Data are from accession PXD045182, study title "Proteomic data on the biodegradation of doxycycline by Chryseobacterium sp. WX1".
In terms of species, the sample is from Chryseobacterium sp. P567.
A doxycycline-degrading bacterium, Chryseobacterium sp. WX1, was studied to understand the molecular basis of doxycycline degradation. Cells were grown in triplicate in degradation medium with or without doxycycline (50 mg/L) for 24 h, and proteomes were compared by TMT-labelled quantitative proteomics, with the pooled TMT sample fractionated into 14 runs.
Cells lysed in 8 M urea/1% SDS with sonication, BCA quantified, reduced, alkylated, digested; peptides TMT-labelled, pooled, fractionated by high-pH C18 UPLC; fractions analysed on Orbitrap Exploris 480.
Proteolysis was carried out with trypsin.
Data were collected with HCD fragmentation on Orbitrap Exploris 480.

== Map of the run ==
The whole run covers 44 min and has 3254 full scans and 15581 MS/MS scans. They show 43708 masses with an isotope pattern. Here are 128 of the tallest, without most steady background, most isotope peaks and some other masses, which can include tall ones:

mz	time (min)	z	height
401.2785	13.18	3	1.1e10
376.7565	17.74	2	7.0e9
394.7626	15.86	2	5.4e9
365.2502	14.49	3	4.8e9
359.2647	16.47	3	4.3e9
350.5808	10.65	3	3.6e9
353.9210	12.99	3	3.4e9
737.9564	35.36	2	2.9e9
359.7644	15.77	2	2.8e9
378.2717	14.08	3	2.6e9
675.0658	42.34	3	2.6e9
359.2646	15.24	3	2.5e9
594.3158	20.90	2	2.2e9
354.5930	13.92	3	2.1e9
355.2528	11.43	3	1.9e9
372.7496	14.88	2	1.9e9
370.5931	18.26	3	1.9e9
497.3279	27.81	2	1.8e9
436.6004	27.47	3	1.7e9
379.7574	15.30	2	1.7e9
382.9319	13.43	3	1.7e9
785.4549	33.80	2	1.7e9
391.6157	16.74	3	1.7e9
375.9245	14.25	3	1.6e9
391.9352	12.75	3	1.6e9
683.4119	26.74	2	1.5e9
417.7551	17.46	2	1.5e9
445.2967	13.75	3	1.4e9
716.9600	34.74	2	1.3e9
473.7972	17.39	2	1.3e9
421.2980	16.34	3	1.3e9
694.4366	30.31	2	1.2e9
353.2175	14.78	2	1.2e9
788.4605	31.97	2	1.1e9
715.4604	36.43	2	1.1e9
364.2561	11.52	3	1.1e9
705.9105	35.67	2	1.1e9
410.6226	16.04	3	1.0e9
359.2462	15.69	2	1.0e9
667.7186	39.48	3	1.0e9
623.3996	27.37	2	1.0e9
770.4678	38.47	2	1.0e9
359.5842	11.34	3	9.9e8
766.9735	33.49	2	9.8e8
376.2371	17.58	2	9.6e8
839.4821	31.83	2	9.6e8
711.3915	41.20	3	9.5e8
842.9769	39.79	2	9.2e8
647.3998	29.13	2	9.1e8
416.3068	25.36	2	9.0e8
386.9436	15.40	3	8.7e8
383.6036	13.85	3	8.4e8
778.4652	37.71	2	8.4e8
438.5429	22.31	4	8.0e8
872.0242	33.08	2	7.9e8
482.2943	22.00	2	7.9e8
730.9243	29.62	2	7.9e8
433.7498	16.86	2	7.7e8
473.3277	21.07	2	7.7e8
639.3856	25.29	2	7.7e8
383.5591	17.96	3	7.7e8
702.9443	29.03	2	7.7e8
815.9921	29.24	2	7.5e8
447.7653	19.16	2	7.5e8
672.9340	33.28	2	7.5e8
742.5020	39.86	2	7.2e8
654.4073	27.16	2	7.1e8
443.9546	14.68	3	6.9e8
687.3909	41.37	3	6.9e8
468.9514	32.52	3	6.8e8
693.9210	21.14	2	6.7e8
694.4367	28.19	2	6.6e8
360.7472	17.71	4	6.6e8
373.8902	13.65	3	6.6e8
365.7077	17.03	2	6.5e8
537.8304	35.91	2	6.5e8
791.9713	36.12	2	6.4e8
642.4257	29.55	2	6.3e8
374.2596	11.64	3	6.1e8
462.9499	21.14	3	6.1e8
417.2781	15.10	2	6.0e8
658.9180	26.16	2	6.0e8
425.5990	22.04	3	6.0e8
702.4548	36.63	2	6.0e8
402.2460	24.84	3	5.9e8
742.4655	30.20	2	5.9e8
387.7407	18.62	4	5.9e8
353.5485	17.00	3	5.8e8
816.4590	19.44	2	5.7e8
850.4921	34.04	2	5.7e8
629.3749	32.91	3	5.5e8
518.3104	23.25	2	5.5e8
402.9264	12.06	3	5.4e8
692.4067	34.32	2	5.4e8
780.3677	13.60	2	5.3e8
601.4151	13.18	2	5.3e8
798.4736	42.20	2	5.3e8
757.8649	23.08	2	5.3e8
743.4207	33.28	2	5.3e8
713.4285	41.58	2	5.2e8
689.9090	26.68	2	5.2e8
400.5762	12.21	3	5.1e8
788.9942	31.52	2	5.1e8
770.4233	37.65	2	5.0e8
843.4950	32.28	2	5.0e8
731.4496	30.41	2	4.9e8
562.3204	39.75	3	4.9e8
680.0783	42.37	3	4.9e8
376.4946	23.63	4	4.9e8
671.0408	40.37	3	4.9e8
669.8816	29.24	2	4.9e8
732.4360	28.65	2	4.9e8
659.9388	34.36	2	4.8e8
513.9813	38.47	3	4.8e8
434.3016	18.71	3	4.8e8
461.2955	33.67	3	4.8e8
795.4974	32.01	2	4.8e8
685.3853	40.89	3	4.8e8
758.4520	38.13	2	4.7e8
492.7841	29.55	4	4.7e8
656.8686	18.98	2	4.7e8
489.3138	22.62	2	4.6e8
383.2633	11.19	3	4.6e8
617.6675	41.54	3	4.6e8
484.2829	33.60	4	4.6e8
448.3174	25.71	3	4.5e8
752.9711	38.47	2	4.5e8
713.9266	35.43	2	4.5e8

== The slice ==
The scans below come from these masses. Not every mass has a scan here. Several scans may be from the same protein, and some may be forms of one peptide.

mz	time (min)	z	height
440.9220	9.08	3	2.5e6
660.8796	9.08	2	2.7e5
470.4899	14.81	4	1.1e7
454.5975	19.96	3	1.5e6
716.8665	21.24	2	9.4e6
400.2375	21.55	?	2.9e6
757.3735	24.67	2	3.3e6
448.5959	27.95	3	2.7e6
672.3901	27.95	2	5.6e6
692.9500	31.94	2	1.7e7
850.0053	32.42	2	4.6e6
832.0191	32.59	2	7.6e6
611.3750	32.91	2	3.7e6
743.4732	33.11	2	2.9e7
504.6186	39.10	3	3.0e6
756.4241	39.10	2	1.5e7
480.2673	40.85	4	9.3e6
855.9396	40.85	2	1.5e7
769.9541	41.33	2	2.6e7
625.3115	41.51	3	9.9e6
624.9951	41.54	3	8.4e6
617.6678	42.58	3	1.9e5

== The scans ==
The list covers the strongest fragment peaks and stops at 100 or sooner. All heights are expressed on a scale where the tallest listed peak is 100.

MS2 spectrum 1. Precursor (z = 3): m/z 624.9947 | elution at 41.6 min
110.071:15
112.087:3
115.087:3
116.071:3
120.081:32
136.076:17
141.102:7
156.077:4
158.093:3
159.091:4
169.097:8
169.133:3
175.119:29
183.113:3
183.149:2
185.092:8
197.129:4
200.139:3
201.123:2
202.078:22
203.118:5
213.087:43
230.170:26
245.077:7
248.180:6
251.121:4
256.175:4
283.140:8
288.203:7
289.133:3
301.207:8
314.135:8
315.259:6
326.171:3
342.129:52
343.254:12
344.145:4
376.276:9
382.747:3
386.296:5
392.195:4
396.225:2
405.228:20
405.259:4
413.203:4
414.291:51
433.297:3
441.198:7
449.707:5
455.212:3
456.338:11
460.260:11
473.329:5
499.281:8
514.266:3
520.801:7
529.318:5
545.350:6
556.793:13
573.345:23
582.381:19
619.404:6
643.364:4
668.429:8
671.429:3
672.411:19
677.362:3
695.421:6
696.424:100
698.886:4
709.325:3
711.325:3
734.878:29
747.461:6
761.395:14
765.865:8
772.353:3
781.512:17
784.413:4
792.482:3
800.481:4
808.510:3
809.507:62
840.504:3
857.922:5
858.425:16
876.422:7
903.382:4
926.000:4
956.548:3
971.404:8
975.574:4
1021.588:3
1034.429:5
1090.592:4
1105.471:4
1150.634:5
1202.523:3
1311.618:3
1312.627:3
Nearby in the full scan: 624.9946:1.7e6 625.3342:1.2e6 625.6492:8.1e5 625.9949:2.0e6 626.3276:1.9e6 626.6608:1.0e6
Fragment matches: nothing assigned
Top candidate: unassigned

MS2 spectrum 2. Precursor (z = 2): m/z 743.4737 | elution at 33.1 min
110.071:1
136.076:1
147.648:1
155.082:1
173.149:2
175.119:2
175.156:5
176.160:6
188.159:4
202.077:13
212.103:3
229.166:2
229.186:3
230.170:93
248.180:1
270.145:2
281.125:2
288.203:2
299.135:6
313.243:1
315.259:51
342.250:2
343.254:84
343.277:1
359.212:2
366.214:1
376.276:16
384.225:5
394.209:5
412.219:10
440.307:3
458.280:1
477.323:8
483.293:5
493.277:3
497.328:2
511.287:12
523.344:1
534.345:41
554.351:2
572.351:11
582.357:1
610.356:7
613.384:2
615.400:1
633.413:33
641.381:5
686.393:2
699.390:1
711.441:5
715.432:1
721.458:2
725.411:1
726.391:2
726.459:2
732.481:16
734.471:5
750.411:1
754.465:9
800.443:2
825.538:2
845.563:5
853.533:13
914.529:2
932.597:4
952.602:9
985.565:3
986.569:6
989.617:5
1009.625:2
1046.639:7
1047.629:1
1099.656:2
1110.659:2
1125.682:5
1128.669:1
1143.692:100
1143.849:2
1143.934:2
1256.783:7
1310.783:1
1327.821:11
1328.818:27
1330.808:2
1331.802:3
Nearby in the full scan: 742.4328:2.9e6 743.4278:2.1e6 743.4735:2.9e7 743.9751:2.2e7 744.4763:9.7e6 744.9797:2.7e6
Fragment matches: 376.276 = y1 +K(+229.16) | 477.323 = y2 +T | 534.345 = y3 +G | 633.413 = y4 +V | 732.481 = y5 +V | 845.563 = y6 +L | 932.597 = y7 +S | 989.617 = y8 +G | 1046.639 = y9 +G | 1143.692 = y10 +P | 572.351 = y10^2+ | 343.254 = b1 +(+229.16)-L | 440.307 = b2 +P | 497.328 = b3 +G | 554.351 = b4 +G | 641.381 = b5 +S | 754.465 = b6 +L | 853.533 = b7 +V | 952.602 = b8 +V | 1009.625 = b9 +G | 615.400 = y4-H2O | 1125.682 = y10-H2O | 315.259 = a1 | 613.384 = a5 | 825.538 = a7 | 734.471 = precursor-H2O^2+ | 155.082 = internal-PG | 212.103 = internal-PGG | 299.135 = internal-PGGS | 412.219 = internal-PGGSL | 511.287 = internal-PGGSLV | 230.170 = cleaved tag
Top candidate: (+229.16)-LPGGSLVVGTK(+229.16)
How sure: secure
Source protein: TonB-dependent receptor (EU348_17185, A0A411DR24, Chryseobacterium indologenes)

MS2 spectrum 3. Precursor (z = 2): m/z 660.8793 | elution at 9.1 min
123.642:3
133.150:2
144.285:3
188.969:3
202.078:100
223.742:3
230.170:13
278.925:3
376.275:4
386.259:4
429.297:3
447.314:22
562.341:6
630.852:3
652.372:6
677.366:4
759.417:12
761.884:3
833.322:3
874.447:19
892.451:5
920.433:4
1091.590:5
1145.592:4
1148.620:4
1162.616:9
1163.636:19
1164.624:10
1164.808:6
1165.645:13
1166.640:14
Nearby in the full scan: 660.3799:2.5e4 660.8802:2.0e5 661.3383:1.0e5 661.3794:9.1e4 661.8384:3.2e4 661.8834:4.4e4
Fragment matches: 376.275 = y1 +K(+229.16) | 447.314 = y2 +A | 562.341 = y3 +D | 677.366 = y4 +D | 892.451 = y6 +NT | 429.297 = b2 +AK(+229.16) | 759.417 = b5 +NTD | 874.447 = b6 +D | 652.372 = precursor-NH3^2+ | 230.170 = cleaved tag
Top candidate: AK(+229.16)NTDDAK(+229.16)
How sure: secure
Source protein: AsnC family transcriptional regulator (EU348_15220, A0A411DQ01, Chryseobacterium indologenes)

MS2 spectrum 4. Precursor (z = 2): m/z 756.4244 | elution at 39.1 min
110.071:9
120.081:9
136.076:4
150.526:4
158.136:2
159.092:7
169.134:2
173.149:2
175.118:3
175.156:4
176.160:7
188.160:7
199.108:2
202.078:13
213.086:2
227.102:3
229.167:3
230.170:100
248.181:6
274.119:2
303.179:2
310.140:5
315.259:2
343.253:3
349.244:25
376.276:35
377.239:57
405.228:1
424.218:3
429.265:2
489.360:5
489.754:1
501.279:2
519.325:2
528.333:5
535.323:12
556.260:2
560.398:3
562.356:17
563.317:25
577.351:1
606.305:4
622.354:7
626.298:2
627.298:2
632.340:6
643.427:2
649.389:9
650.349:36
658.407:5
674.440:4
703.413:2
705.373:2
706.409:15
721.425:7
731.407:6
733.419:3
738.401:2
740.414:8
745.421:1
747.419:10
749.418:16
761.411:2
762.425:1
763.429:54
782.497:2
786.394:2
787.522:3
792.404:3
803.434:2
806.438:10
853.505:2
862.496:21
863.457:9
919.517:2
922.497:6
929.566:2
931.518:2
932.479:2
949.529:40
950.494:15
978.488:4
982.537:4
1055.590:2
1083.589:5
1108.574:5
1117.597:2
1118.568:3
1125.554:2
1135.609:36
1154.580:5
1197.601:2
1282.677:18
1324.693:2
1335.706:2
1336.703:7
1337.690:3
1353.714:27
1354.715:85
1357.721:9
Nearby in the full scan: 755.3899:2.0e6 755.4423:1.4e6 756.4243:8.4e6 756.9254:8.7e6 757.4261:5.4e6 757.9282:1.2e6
Fragment matches: 376.276 = y1 +K(+229.16) | 562.356 = y2 +W | 649.389 = y3 +S | 706.409 = y4 +G | 763.429 = y5 +G | 862.496 = y6 +V | 949.529 = y7 +S | 1135.609 = y8 +W | 377.239 = b1 +(+229.16)-F | 563.317 = b2 +W | 650.349 = b3 +S | 749.418 = b4 +V | 806.438 = b5 +G | 863.457 = b6 +G | 950.494 = b7 +S | 745.421 = y5-H2O | 931.518 = y7-H2O | 1117.597 = y8-H2O | 632.340 = b3-H2O | 731.407 = b4-H2O | 932.479 = b7-H2O | 1118.568 = b8-H2O | 349.244 = a1 | 535.323 = a2 | 622.354 = a3 | 721.425 = a4 | 922.497 = a7 | 747.419 = precursor-H2O^2+ | 274.119 = internal-WS | 120.081 = Imm-F | 159.092 = Imm-W | 230.170 = cleaved tag
Top candidate: (+229.16)-FWSVGGSWK(+229.16)
How sure: secure
Source protein: TonB-dependent receptor (EU348_17185, A0A411DR24, Chryseobacterium indologenes)

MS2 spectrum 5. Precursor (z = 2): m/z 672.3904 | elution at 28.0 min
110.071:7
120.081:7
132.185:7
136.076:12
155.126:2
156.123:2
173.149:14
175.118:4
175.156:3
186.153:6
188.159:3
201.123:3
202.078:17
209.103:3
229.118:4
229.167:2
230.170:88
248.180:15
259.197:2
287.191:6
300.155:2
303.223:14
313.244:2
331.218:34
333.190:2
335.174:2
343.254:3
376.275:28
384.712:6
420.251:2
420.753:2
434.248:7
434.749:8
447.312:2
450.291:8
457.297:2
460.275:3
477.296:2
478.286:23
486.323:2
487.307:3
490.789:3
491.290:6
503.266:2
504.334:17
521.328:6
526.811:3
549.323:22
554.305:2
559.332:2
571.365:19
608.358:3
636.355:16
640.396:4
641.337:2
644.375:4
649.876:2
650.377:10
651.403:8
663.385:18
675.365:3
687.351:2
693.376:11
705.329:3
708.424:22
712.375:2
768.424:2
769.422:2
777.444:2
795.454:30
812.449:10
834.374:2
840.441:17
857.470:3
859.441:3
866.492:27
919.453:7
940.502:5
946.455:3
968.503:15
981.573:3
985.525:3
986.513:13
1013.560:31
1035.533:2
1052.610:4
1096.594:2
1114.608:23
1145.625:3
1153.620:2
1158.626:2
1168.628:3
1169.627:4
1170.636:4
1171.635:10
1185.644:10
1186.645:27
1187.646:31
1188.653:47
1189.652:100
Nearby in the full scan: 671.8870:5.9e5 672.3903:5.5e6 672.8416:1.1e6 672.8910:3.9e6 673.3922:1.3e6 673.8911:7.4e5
Fragment matches: 376.275 = y1 +K(+229.16) | 504.334 = y2 +Q | 651.403 = y3 +F | 708.424 = y4 +G | 795.454 = y5 +S | 866.492 = y6 +A | 1013.560 = y7 +F | 331.218 = b1 +(+229.16)-T | 478.286 = b2 +F | 549.323 = b3 +A | 636.355 = b4 +S | 693.376 = b5 +G | 840.441 = b6 +F | 968.503 = b7 +Q | 486.323 = y2-H2O | 487.307 = y2-NH3 | 777.444 = y5-H2O | 460.275 = b2-H2O | 675.365 = b5-H2O | 303.223 = a1 | 450.291 = a2 | 521.328 = a3 | 608.358 = a4 | 812.449 = a6 | 940.502 = a7 | 663.385 = precursor-H2O^2+ | 120.081 = Imm-F | 230.170 = cleaved tag
Top candidate: (+229.16)-TFASGFQK(+229.16)
How sure: secure
Source protein: DUF3127 domain-containing protein (EU348_19405, A0A411DS75, Chryseobacterium indologenes)

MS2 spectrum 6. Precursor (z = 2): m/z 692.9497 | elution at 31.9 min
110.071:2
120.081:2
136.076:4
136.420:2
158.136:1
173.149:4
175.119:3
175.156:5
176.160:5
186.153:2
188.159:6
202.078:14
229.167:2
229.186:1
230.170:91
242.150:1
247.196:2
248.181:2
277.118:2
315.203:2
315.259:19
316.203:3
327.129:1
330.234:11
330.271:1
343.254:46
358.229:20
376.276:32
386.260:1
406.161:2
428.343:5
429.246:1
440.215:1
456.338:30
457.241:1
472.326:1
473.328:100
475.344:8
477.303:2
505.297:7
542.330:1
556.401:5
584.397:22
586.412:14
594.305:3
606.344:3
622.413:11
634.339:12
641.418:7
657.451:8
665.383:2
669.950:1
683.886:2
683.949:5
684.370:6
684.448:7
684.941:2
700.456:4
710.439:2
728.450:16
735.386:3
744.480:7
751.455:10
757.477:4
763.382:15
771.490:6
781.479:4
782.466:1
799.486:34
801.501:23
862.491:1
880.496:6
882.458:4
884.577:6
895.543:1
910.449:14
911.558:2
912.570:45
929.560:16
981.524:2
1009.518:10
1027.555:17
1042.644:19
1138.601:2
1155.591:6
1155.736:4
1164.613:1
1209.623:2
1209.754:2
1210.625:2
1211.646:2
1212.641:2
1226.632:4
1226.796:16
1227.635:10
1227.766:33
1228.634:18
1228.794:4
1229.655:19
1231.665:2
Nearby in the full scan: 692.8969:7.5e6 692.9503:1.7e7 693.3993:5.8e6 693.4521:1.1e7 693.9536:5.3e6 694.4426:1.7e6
Fragment matches: 376.276 = y1 +K(+229.16) | 473.328 = y2 +P | 586.412 = y3 +L | 657.451 = y4 +A | 744.480 = y5 +S | 801.501 = y6 +G | 929.560 = y7 +Q | 1042.644 = y8 +L | 343.254 = b1 +(+229.16)-L | 456.338 = b2 +L | 584.397 = b3 +Q | 641.418 = b4 +G | 728.450 = b5 +S | 799.486 = b6 +A | 912.570 = b7 +L | 911.558 = y7-H2O | 710.439 = b5-H2O | 781.479 = b6-H2O | 782.466 = b6-NH3 | 895.543 = b7-NH3 | 315.259 = a1 | 428.343 = a2 | 556.401 = a3 | 700.456 = a5 | 771.490 = a6 | 884.577 = a7 | 683.949 = precursor-H2O^2+ | 242.150 = internal-LQ | 230.170 = cleaved tag | 684.448 = precursor-H2O^2+ iso1
Top candidate: (+229.16)-LLQGSALPK(+229.16)
How sure: secure
Source protein: TonB-dependent receptor (EU348_17185, A0A411DR24, Chryseobacterium indologenes)

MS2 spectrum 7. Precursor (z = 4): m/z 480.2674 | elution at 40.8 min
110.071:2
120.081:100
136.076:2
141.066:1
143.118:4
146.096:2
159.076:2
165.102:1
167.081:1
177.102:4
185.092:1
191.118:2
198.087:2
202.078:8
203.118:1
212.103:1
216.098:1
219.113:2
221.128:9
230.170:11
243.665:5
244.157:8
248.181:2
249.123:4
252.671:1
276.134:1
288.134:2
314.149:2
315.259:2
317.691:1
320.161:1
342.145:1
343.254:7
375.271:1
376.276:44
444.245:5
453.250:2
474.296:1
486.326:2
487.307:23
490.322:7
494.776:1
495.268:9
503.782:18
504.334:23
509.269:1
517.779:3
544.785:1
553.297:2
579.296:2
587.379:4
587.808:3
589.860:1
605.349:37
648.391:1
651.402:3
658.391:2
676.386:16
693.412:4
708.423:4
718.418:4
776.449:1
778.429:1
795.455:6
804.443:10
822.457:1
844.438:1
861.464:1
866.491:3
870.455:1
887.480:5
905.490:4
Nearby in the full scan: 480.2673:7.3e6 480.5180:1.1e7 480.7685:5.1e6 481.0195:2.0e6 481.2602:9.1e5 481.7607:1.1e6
Relative to scan 5, the neutral mass is about 574.27 Da heavier. Shared peaks include that scan's y1, y2, y3, y4, y5 and y6. Moved by the same mass: that scan's b1 to 905.490 (b6 here).
Fragment matches: 376.276 = y1 +K(+229.16) | 504.334 = y2 +Q | 252.671 = y2^2+ | 651.402 = y3 +F | 708.423 = y4 +G | 795.455 = y5 +S | 866.491 = y6 +A | 343.254 = b1 +(+229.16)-L | 490.322 = b2 +F | 605.349 = b3 +D | 676.386 = b4 +A | 804.443 = b5 +Q | 905.490 = b6 +T | 486.326 = y2-H2O | 487.307 = y2-NH3 | 244.157 = y2-NH3^2+ | 317.691 = y3-NH3^2+ | 778.429 = y5-NH3 | 887.480 = b6-H2O | 315.259 = a1 | 648.391 = a4 | 776.449 = a5 | 141.066 = internal-AS-H2O | 159.076 = internal-AS | 191.118 = internal-FA-CO | 198.087 = internal-ASG-H2O | 216.098 = internal-ASG | 219.113 = internal-FA | 221.128 = internal-TF-CO | 249.123 = internal-TF | 276.134 = internal-FQ | 320.161 = internal-TFA | 120.081 = Imm-F | 230.170 = cleaved tag
Top candidate: (+229.16)-LFDAQTFASGFQK(+229.16)
How sure: uncertain
Other contenders: (+229.16)-IFDAQTFASGFQK(+229.16) [outside chance]
The sequence fits with Ile and with Leu.
Source protein: DUF3127 domain-containing protein (EU348_19405, A0A411DS75, Chryseobacterium indologenes)

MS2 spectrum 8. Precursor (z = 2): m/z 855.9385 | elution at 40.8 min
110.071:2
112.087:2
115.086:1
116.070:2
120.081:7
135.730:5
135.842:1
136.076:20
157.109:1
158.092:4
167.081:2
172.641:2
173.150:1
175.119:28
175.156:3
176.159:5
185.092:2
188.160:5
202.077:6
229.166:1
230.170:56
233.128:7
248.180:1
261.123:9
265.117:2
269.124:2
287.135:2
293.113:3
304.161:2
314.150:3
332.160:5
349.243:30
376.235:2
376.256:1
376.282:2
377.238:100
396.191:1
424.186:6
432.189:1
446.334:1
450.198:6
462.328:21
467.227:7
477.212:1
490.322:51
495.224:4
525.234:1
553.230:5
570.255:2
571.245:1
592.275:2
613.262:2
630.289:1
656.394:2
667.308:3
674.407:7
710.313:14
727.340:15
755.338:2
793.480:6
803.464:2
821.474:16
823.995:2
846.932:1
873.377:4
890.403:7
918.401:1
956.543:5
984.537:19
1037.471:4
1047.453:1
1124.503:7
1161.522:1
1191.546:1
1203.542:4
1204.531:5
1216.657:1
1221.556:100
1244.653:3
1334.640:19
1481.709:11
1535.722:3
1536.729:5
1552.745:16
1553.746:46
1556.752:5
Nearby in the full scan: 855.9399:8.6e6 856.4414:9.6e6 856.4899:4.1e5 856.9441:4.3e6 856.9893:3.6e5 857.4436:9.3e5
Fragment matches: 175.119 = y1 +R | 304.161 = y2 +E | 467.227 = y3 +Y | 630.289 = y4 +Y | 727.340 = y5 +P | 890.403 = y6 +Y | 1037.471 = y7 +F | 1124.503 = y8 +S | 1221.556 = y9 +P | 1334.640 = y10 +I | 377.238 = b1 +(+229.16)-F | 490.322 = b2 +I | 674.407 = b4 +PS | 821.474 = b5 +F | 984.537 = b6 +Y | 1244.653 = b8 +PY | 157.109 = y1-H2O | 158.092 = y1-NH3 | 287.135 = y2-NH3 | 450.198 = y3-NH3 | 613.262 = y4-NH3 | 710.313 = y5-NH3 | 873.377 = y6-NH3 | 1203.542 = y9-H2O | 1204.531 = y9-NH3 | 656.394 = b4-H2O | 803.464 = b5-H2O | 349.243 = a1 | 462.328 = a2 | 793.480 = a5 | 956.543 = a6 | 1216.657 = a8 | 846.932 = precursor-H2O^2+ | 167.081 = internal-PS-H2O | 185.092 = internal-PS | 233.128 = internal-YP-CO | 261.123 = internal-YP | 265.117 = internal-YE-CO | 293.113 = internal-YE | 314.150 = internal-PSF-H2O | 332.160 = internal-PSF | 424.186 = internal-YPY | 495.224 = internal-PSFY | 553.230 = internal-PYYE | 592.275 = internal-PSFYP | 755.338 = internal-PSFYPY | 112.087 = Imm-R-NH3 | 120.081 = Imm-F | 136.076 = Imm-Y | 230.170 = cleaved tag
Top candidate: (+229.16)-FIPSFYPYYER
How sure: secure
Source protein: TonB-dependent receptor (EU348_17185, A0A411DR24, Chryseobacterium indologenes)

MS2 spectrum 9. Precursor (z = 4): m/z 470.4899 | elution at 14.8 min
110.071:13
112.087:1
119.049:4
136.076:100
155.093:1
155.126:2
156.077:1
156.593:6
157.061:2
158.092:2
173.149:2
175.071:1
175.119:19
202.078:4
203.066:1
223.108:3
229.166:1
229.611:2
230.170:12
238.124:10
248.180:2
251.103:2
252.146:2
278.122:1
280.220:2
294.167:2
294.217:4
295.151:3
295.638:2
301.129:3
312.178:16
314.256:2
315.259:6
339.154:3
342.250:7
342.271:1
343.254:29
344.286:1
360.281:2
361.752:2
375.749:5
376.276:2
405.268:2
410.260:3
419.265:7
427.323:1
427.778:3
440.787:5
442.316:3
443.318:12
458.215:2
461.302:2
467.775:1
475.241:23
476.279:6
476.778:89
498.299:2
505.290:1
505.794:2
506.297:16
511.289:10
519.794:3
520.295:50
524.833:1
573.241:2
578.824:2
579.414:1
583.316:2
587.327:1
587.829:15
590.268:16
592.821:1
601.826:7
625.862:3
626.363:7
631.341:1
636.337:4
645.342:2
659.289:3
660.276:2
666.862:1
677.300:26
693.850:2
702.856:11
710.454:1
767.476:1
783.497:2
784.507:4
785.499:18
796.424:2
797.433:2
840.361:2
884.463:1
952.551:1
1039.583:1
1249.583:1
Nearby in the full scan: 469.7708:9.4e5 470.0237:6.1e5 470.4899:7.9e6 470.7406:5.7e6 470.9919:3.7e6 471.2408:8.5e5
Fragment matches: 175.119 = y1 +R | 312.178 = y2 +H | 156.593 = y2^2+ | 475.241 = y3 +Y | 238.124 = y3^2+ | 590.268 = y4 +D | 295.638 = y4^2+ | 677.300 = y5 +S | 339.154 = y5^2+ | 840.361 = y6 +Y | 294.217 = b1^2+ +(+229.16)-K(+229.16) | 375.749 = b2^2+ +Y | 419.265 = b3^2+ +S | 952.551 = b4 +D | 476.778 = b4^2+ | 1039.583 = b5 +S | 520.295 = b5^2+ | 601.826 = b6^2+ +Y | 645.342 = b7^2+ +S | 702.856 = b8^2+ +D | 158.092 = y1-NH3 | 294.167 = y2-H2O | 295.151 = y2-NH3 | 458.215 = y3-NH3 | 229.611 = y3-NH3^2+ | 573.241 = y4-NH3 | 659.289 = y5-H2O | 660.276 = y5-NH3 | 410.260 = b3-H2O^2+ | 467.775 = b4-H2O^2+ | 511.289 = b5-H2O^2+ | 592.821 = b6-H2O^2+ | 636.337 = b7-H2O^2+ | 693.850 = b8-H2O^2+ | 175.071 = internal-SD-CO | 203.066 = internal-SD | 223.108 = internal-YS-CO | 251.103 = internal-YS | 301.129 = internal-YH | 110.071 = Imm-H | 112.087 = Imm-R-NH3 | 136.076 = Imm-Y | 230.170 = cleaved tag
Top candidate: (+229.16)-K(+229.16)YSDSYSDYHR
How sure: secure
Source protein: Uncharacterized protein (EU348_19720, A0A411DSD9, Chryseobacterium indologenes)

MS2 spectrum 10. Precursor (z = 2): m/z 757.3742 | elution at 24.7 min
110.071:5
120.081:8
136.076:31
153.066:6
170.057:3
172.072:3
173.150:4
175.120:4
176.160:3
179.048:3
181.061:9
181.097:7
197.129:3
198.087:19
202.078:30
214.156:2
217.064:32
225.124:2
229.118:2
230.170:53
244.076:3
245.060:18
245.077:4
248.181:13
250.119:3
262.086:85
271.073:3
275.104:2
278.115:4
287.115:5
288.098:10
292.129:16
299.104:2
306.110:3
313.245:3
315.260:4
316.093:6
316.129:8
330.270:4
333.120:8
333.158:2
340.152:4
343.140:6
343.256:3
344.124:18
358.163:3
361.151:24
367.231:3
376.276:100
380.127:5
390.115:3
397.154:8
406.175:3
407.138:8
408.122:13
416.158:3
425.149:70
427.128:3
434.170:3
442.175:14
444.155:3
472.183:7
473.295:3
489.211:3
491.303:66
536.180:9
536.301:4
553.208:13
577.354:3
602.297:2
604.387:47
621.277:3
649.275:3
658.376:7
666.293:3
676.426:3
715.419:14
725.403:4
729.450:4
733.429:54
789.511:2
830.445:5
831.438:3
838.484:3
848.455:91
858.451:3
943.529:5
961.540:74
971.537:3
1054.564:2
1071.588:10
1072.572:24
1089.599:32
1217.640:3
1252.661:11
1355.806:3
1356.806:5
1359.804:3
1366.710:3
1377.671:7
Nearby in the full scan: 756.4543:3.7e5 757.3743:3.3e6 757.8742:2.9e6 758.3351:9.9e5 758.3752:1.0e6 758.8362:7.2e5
Fragment matches: 376.276 = y1 +K(+229.16) | 491.303 = y2 +D | 604.387 = y3 +I | 733.429 = y4 +E | 848.455 = y5 +D | 961.540 = y6 +L | 1089.599 = y7 +Q | 1252.661 = y8 +Y | 1366.710 = y9 +N | 262.086 = b2 +M(+15.99)N | 425.149 = b3 +Y | 553.208 = b4 +Q | 666.293 = b5 +L | 473.295 = y2-H2O | 715.419 = y4-H2O | 830.445 = y5-H2O | 831.438 = y5-NH3 | 943.529 = y6-H2O | 1071.588 = y7-H2O | 1072.572 = y7-NH3 | 536.301 = y7-H2O^2+ | 198.087 = b2-CH4SO | 244.076 = b2-H2O | 245.060 = b2-NH3 | 361.151 = b3-CH4SO | 407.138 = b3-H2O | 408.122 = b3-NH3 | 489.211 = b4-CH4SO | 536.180 = b4-NH3 | 602.297 = b5-CH4SO | 397.154 = a3 | 229.118 = internal-LD | 245.077 = internal-DE | 250.119 = internal-NY-CO | 278.115 = internal-NY | 292.129 = internal-YQ | 340.152 = internal-LDE-H2O | 358.163 = internal-LDE | 406.175 = internal-NYQ | 136.076 = Imm-Y | 230.170 = cleaved tag
Top candidate: M(+15.99)NYQLDEIDK(+229.16)
How sure: secure
Source protein: AsnC family transcriptional regulator (EU348_15220, A0A411DQ01, Chryseobacterium indologenes)

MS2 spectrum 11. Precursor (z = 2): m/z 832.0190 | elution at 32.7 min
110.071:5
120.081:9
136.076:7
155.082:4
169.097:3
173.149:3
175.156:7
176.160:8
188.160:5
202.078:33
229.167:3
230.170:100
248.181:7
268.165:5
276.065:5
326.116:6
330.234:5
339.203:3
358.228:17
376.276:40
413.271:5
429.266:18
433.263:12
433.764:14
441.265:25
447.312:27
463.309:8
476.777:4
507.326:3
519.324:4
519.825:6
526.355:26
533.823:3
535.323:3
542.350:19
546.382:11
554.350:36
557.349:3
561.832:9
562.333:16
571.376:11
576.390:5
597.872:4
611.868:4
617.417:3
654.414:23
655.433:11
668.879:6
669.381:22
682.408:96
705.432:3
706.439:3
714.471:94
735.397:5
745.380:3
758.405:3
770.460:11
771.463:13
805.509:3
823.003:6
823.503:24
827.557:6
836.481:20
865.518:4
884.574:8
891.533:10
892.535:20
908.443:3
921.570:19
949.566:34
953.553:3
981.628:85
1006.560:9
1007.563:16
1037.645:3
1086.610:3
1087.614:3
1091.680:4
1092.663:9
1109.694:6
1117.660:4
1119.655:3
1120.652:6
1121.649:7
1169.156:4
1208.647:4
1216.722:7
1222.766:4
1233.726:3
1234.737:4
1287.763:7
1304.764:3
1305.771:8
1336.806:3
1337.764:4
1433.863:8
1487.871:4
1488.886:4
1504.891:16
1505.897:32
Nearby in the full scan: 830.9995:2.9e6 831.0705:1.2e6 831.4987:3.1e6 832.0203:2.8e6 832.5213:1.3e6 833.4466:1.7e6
Fragment matches: 376.276 = y1 +K(+229.16) | 447.312 = y2 +A | 546.382 = y3 +V | 617.417 = y4 +A | 714.471 = y5 +P | 827.557 = y6 +I | 884.574 = y7 +G | 981.628 = y8 +P | 1109.694 = y9 +Q | 1222.766 = y10 +L | 1336.806 = y11 +N | 441.265 = b2 +(+229.16)-PN | 554.350 = b3 +L | 682.408 = b4 +Q | 836.481 = b6 +PG | 949.566 = b7 +I | 1117.660 = b9 +PA | 1216.722 = b10 +V | 1287.763 = b11 +A | 1092.663 = y9-NH3 | 413.271 = a2 | 526.355 = a3 | 654.414 = a4 | 921.570 = a7 | 823.503 = precursor-NH3^2+ | 155.082 = internal-PG | 169.097 = internal-PA | 268.165 = internal-PGI | 339.203 = internal-LQP | 535.323 = internal-PGIPAV | 230.170 = cleaved tag
Top candidate: (+229.16)-PNLQPGIPAVAK(+229.16)
How sure: secure
Source protein: Uncharacterized protein (EU348_03465, A0A411DIS4, Chryseobacterium indologenes)

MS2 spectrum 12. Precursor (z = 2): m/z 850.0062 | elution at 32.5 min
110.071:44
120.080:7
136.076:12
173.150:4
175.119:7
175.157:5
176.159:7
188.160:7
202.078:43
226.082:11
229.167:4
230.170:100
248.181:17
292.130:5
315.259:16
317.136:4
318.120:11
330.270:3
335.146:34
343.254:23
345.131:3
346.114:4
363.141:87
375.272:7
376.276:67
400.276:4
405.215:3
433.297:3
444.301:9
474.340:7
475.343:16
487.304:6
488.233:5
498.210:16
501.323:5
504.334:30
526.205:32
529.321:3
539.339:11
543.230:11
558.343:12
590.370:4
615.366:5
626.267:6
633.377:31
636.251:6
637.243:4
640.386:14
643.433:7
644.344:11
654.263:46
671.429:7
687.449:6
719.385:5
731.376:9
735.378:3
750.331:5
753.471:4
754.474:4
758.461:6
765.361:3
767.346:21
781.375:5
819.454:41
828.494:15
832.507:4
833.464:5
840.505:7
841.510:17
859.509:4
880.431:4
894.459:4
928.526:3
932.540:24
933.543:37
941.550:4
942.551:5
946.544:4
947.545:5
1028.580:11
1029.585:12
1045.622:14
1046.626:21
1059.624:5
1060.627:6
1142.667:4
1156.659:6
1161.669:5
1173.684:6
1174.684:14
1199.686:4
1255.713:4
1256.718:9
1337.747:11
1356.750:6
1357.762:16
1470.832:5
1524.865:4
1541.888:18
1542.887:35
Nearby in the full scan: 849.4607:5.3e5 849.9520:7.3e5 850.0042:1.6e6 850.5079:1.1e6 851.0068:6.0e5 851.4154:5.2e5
Fragment matches: 376.276 = y1 +K(+229.16) | 539.339 = y2 +Y | 640.386 = y3 +T | 753.471 = y4 +I | 840.505 = y5 +S | 941.550 = y6 +T | 1028.580 = y7 +S | 1255.713 = y10 +GGI | 1356.750 = y11 +T | 343.254 = b1 +(+229.16)-L | 444.301 = b2 +T | 501.323 = b3 +G | 558.343 = b4 +G | 671.429 = b5 +I | 758.461 = b6 +S | 859.509 = b7 +T | 946.544 = b8 +S | 1059.624 = b9 +I | 928.526 = b8-H2O | 1142.667 = b10-H2O | 315.259 = a1 | 643.433 = a5 | 136.076 = Imm-Y | 230.170 = cleaved tag | 1029.585 = y7 iso1 | 1060.627 = b9 iso1
Top candidate: (+229.16)-LTGGISTSITYK(+229.16)
How sure: secure
Source protein: TonB-dependent receptor (EU348_17185, A0A411DR24, Chryseobacterium indologenes)

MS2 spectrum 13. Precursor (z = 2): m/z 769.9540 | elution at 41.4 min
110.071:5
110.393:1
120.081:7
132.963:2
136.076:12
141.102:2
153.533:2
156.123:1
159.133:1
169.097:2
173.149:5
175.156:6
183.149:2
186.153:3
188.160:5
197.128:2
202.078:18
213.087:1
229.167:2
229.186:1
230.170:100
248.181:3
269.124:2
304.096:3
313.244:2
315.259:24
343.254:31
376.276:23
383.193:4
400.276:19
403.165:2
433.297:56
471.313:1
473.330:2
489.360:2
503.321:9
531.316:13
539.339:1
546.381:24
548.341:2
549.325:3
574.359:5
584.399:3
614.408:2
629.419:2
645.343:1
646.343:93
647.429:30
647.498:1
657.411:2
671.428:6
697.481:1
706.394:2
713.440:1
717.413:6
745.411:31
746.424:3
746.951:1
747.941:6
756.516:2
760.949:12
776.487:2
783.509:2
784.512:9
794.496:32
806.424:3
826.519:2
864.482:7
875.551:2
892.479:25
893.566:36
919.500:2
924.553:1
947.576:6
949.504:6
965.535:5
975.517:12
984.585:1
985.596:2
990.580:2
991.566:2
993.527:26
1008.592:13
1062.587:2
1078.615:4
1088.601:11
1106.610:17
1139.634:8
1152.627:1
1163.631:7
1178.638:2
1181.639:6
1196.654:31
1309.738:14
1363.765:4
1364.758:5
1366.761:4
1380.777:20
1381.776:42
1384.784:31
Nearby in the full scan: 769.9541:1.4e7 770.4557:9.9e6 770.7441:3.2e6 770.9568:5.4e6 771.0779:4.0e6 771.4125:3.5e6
Fragment matches: 376.276 = y1 +K(+229.16) | 433.297 = y2 +G | 546.381 = y3 +I | 647.429 = y4 +T | 794.496 = y5 +F | 893.566 = y6 +V | 1008.592 = y7 +D | 1139.634 = y8 +M | 1196.654 = y9 +G | 343.254 = b1 +(+229.16)-L | 400.276 = b2 +G | 531.316 = b3 +M | 646.343 = b4 +D | 745.411 = b5 +V | 892.479 = b6 +F | 993.527 = b7 +T | 1106.610 = b8 +I | 1163.631 = b9 +G | 629.419 = y4-H2O | 776.487 = y5-H2O | 875.551 = y6-H2O | 990.580 = y7-H2O | 991.566 = y7-NH3 | 1178.638 = y9-H2O | 975.517 = b7-H2O | 1088.601 = b8-H2O | 315.259 = a1 | 503.321 = a3 | 717.413 = a5 | 864.482 = a6 | 965.535 = a7 | 1078.615 = a8 | 760.949 = precursor-H2O^2+ | 304.096 = internal-GMD | 403.165 = internal-GMDV | 120.081 = Imm-F | 230.170 = cleaved tag
Top candidate: (+229.16)-LGMDVFTIGK(+229.16)
How sure: uncertain
Other contenders: (+229.16)-LGMDVFTLGK(+229.16) [uncertain]
The sequence fits with Ile and with Leu.
Source protein: Exopolyphosphatase (EU348_04755, A0A411DJF8, Chryseobacterium indologenes)

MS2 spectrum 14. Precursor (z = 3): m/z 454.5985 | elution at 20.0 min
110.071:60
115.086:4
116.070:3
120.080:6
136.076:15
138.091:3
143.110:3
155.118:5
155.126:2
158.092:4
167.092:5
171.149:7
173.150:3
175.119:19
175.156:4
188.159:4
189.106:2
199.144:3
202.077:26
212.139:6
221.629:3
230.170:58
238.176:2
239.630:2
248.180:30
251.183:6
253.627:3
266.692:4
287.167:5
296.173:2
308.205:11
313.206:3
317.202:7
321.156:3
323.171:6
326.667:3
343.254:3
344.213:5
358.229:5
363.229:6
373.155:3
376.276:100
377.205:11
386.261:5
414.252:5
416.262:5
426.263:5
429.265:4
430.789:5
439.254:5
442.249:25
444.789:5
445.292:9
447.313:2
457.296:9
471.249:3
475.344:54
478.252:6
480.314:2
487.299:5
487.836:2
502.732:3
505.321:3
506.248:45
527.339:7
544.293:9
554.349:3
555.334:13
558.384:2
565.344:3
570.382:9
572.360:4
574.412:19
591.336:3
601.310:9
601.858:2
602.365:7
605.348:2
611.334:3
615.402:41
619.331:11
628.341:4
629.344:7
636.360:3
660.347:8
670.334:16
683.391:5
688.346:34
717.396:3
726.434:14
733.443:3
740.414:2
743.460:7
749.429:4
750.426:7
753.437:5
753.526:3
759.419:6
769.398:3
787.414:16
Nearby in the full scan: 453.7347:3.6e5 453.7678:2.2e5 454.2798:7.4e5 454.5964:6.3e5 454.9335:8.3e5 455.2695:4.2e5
Fragment matches: 376.276 = y1 +K(+229.16) | 475.344 = y2 +V | 238.176 = y2^2+ | 558.384 = y3 +T(-18.01) | 615.402 = y4 +G | 308.205 = y4^2+ | 743.460 = y5 +Q | 377.205 = b1 +(+229.16)-M(+15.99) | 506.248 = b2 +E | 619.331 = b3 +L | 726.434 = y5-NH3 | 363.229 = y5-H2O^2+ | 442.249 = b2-CH4SO | 555.334 = b3-CH4SO | 683.391 = b4-CH4SO | 740.414 = b5-CH4SO | 478.252 = a2 | 591.336 = a3 | 230.170 = cleaved tag
Top candidate: (+229.16)-M(+15.99)ELQGT(-18.01)VK(+229.16)
How sure: probable
Source protein: DUF3127 domain-containing protein (EU348_19405, A0A411DS75, Chryseobacterium indologenes)

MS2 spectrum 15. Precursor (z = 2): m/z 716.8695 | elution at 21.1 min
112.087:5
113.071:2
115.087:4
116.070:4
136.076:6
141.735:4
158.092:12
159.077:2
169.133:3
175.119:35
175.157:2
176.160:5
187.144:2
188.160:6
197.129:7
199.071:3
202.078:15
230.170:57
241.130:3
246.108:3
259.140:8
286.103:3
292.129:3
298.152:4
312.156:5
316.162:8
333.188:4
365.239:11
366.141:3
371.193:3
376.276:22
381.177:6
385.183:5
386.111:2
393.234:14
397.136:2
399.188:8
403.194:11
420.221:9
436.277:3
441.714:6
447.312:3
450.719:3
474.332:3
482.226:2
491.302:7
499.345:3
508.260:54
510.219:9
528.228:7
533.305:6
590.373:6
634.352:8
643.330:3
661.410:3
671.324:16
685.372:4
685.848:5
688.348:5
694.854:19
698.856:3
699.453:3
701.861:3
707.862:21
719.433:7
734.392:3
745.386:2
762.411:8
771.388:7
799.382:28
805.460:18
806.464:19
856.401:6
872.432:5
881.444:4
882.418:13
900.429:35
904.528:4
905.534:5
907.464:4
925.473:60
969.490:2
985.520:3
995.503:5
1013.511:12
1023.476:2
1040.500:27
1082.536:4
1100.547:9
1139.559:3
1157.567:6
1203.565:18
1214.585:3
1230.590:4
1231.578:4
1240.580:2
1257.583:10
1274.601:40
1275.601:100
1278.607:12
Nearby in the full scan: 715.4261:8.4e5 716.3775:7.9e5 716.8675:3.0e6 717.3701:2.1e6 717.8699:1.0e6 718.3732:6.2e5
Fragment matches: 175.119 = y1 +R | 333.188 = y3 +GT | 420.221 = y4 +S | 533.305 = y5 +I | 634.352 = y6 +T | 762.411 = y7 +Q | 925.473 = y8 +Y | 1040.500 = y9 +D | 393.234 = b1 +(+229.16)-Y | 508.260 = b2 +D | 671.324 = b3 +Y | 799.382 = b4 +Q | 900.429 = b5 +T | 1013.511 = b6 +I | 1100.547 = b7 +S | 1157.567 = b8 +G | 158.092 = y1-NH3 | 259.140 = y2-NH3 | 316.162 = y3-NH3 | 403.194 = y4-NH3 | 745.386 = y7-NH3 | 907.464 = y8-H2O | 1023.476 = y9-NH3 | 882.418 = b5-H2O | 995.503 = b6-H2O | 1082.536 = b7-H2O | 1139.559 = b8-H2O | 365.239 = a1 | 643.330 = a3 | 771.388 = a4 | 872.432 = a5 | 985.520 = a6 | 707.862 = precursor-H2O^2+ | 159.077 = internal-GT | 246.108 = internal-SGT | 292.129 = internal-YQ | 112.087 = Imm-R-NH3 | 136.076 = Imm-Y | 230.170 = cleaved tag
Top candidate: (+229.16)-YDYQTISGTR
How sure: secure
Source protein: TonB-dependent receptor (EU348_17185, A0A411DR24, Chryseobacterium indologenes)

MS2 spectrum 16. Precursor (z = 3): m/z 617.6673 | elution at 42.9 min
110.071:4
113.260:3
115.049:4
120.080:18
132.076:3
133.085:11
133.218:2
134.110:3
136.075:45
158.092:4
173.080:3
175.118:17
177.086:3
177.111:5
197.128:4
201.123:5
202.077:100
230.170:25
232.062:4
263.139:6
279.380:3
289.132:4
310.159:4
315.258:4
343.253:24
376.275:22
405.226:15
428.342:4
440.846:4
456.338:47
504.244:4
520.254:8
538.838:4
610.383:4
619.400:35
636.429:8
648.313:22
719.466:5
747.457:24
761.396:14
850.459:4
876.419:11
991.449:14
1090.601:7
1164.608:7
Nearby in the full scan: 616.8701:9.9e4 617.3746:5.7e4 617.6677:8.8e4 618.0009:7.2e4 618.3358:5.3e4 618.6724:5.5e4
Fragment matches: 175.118 = y1 +R | 405.226 = y3 +VM | 520.254 = y4 +D | 648.313 = y5 +Q | 761.396 = y6 +I | 876.419 = y7 +D | 991.449 = y8 +D | 343.253 = b1 +(+229.16)-I | 456.338 = b2 +I | 619.400 = b3 +Y | 747.457 = b4 +Q | 1090.601 = b7 +IDD | 158.092 = y1-NH3 | 289.132 = y2-NH3 | 315.258 = a1 | 428.342 = a2 | 719.466 = a4 | 136.075 = Imm-Y | 230.170 = cleaved tag
Top candidate: (+229.16)-IIYQIDDIQDVMR
How sure: secure
Source protein: AsnC family transcriptional regulator (EU348_15220, A0A411DQ01, Chryseobacterium indologenes)

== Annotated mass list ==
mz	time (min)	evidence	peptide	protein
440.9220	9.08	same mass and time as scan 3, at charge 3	AK(+229.16)NTDDAK(+229.16)	AsnC family transcriptional regulator (A0A411DQ01)
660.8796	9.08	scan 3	AK(+229.16)NTDDAK(+229.16)	AsnC family transcriptional regulator (A0A411DQ01)
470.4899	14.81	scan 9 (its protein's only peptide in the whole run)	(+229.16)-K(+229.16)YSDSYSDYHR	Uncharacterized protein (A0A411DSD9) (rests on one peptide)
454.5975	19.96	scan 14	(+229.16)-M(+15.99)ELQGT(-18.01)VK(+229.16)	DUF3127 domain-containing protein (A0A411DS75)
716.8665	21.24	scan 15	(+229.16)-YDYQTISGTR	TonB-dependent receptor (A0A411DR24)
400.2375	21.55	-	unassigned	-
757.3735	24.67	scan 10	M(+15.99)NYQLDEIDK(+229.16)	AsnC family transcriptional regulator (A0A411DQ01)
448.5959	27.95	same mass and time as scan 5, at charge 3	(+229.16)-TFASGFQK(+229.16)	DUF3127 domain-containing protein (A0A411DS75)
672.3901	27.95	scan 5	(+229.16)-TFASGFQK(+229.16)	DUF3127 domain-containing protein (A0A411DS75)
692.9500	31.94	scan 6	(+229.16)-LLQGSALPK(+229.16)	TonB-dependent receptor (A0A411DR24)
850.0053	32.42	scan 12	(+229.16)-LTGGISTSITYK(+229.16)	TonB-dependent receptor (A0A411DR24)
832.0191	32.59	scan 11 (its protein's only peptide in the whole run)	(+229.16)-PNLQPGIPAVAK(+229.16)	Uncharacterized protein (A0A411DIS4) (rests on one peptide)
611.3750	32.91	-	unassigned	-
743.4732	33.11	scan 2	(+229.16)-LPGGSLVVGTK(+229.16)	TonB-dependent receptor (A0A411DR24)
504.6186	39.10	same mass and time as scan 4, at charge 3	(+229.16)-FWSVGGSWK(+229.16)	TonB-dependent receptor (A0A411DR24)
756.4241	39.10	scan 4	(+229.16)-FWSVGGSWK(+229.16)	TonB-dependent receptor (A0A411DR24)
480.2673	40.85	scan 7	(+229.16)-LFDAQTFASGFQK(+229.16) (I or L uncertain)	DUF3127 domain-containing protein (A0A411DS75)
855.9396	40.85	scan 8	(+229.16)-FIPSFYPYYER	TonB-dependent receptor (A0A411DR24)
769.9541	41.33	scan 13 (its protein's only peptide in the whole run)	(+229.16)-LGMDVFTIGK(+229.16) (I or L uncertain)	Exopolyphosphatase (A0A411DJF8) (rests on one peptide)
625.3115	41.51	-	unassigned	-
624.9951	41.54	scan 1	unassigned	-
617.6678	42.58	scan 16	(+229.16)-IIYQIDDIQDVMR	AsnC family transcriptional regulator (A0A411DQ01)

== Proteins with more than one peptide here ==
- Scans 2, 4, 6, 8, 12 and 15: 6 peptides of TonB-dependent receptor (EU348_17185, A0A411DR24, Chryseobacterium indologenes). These scans cover residues 360-370, 503-512, 579-587, 748-758 and 811-831 of its 977 residues.
- Scans 3, 10 and 16: 3 peptides of AsnC family transcriptional regulator (EU348_15220, A0A411DQ01, Chryseobacterium indologenes). These scans cover residues 1-10, 112-119 and 121-133 of its 156 residues.
- Scans 5, 7 and 14: 3 peptides of DUF3127 domain-containing protein (EU348_19405, A0A411DS75, Chryseobacterium indologenes). These scans cover residues 1-8 and 10-22 of its 125 residues.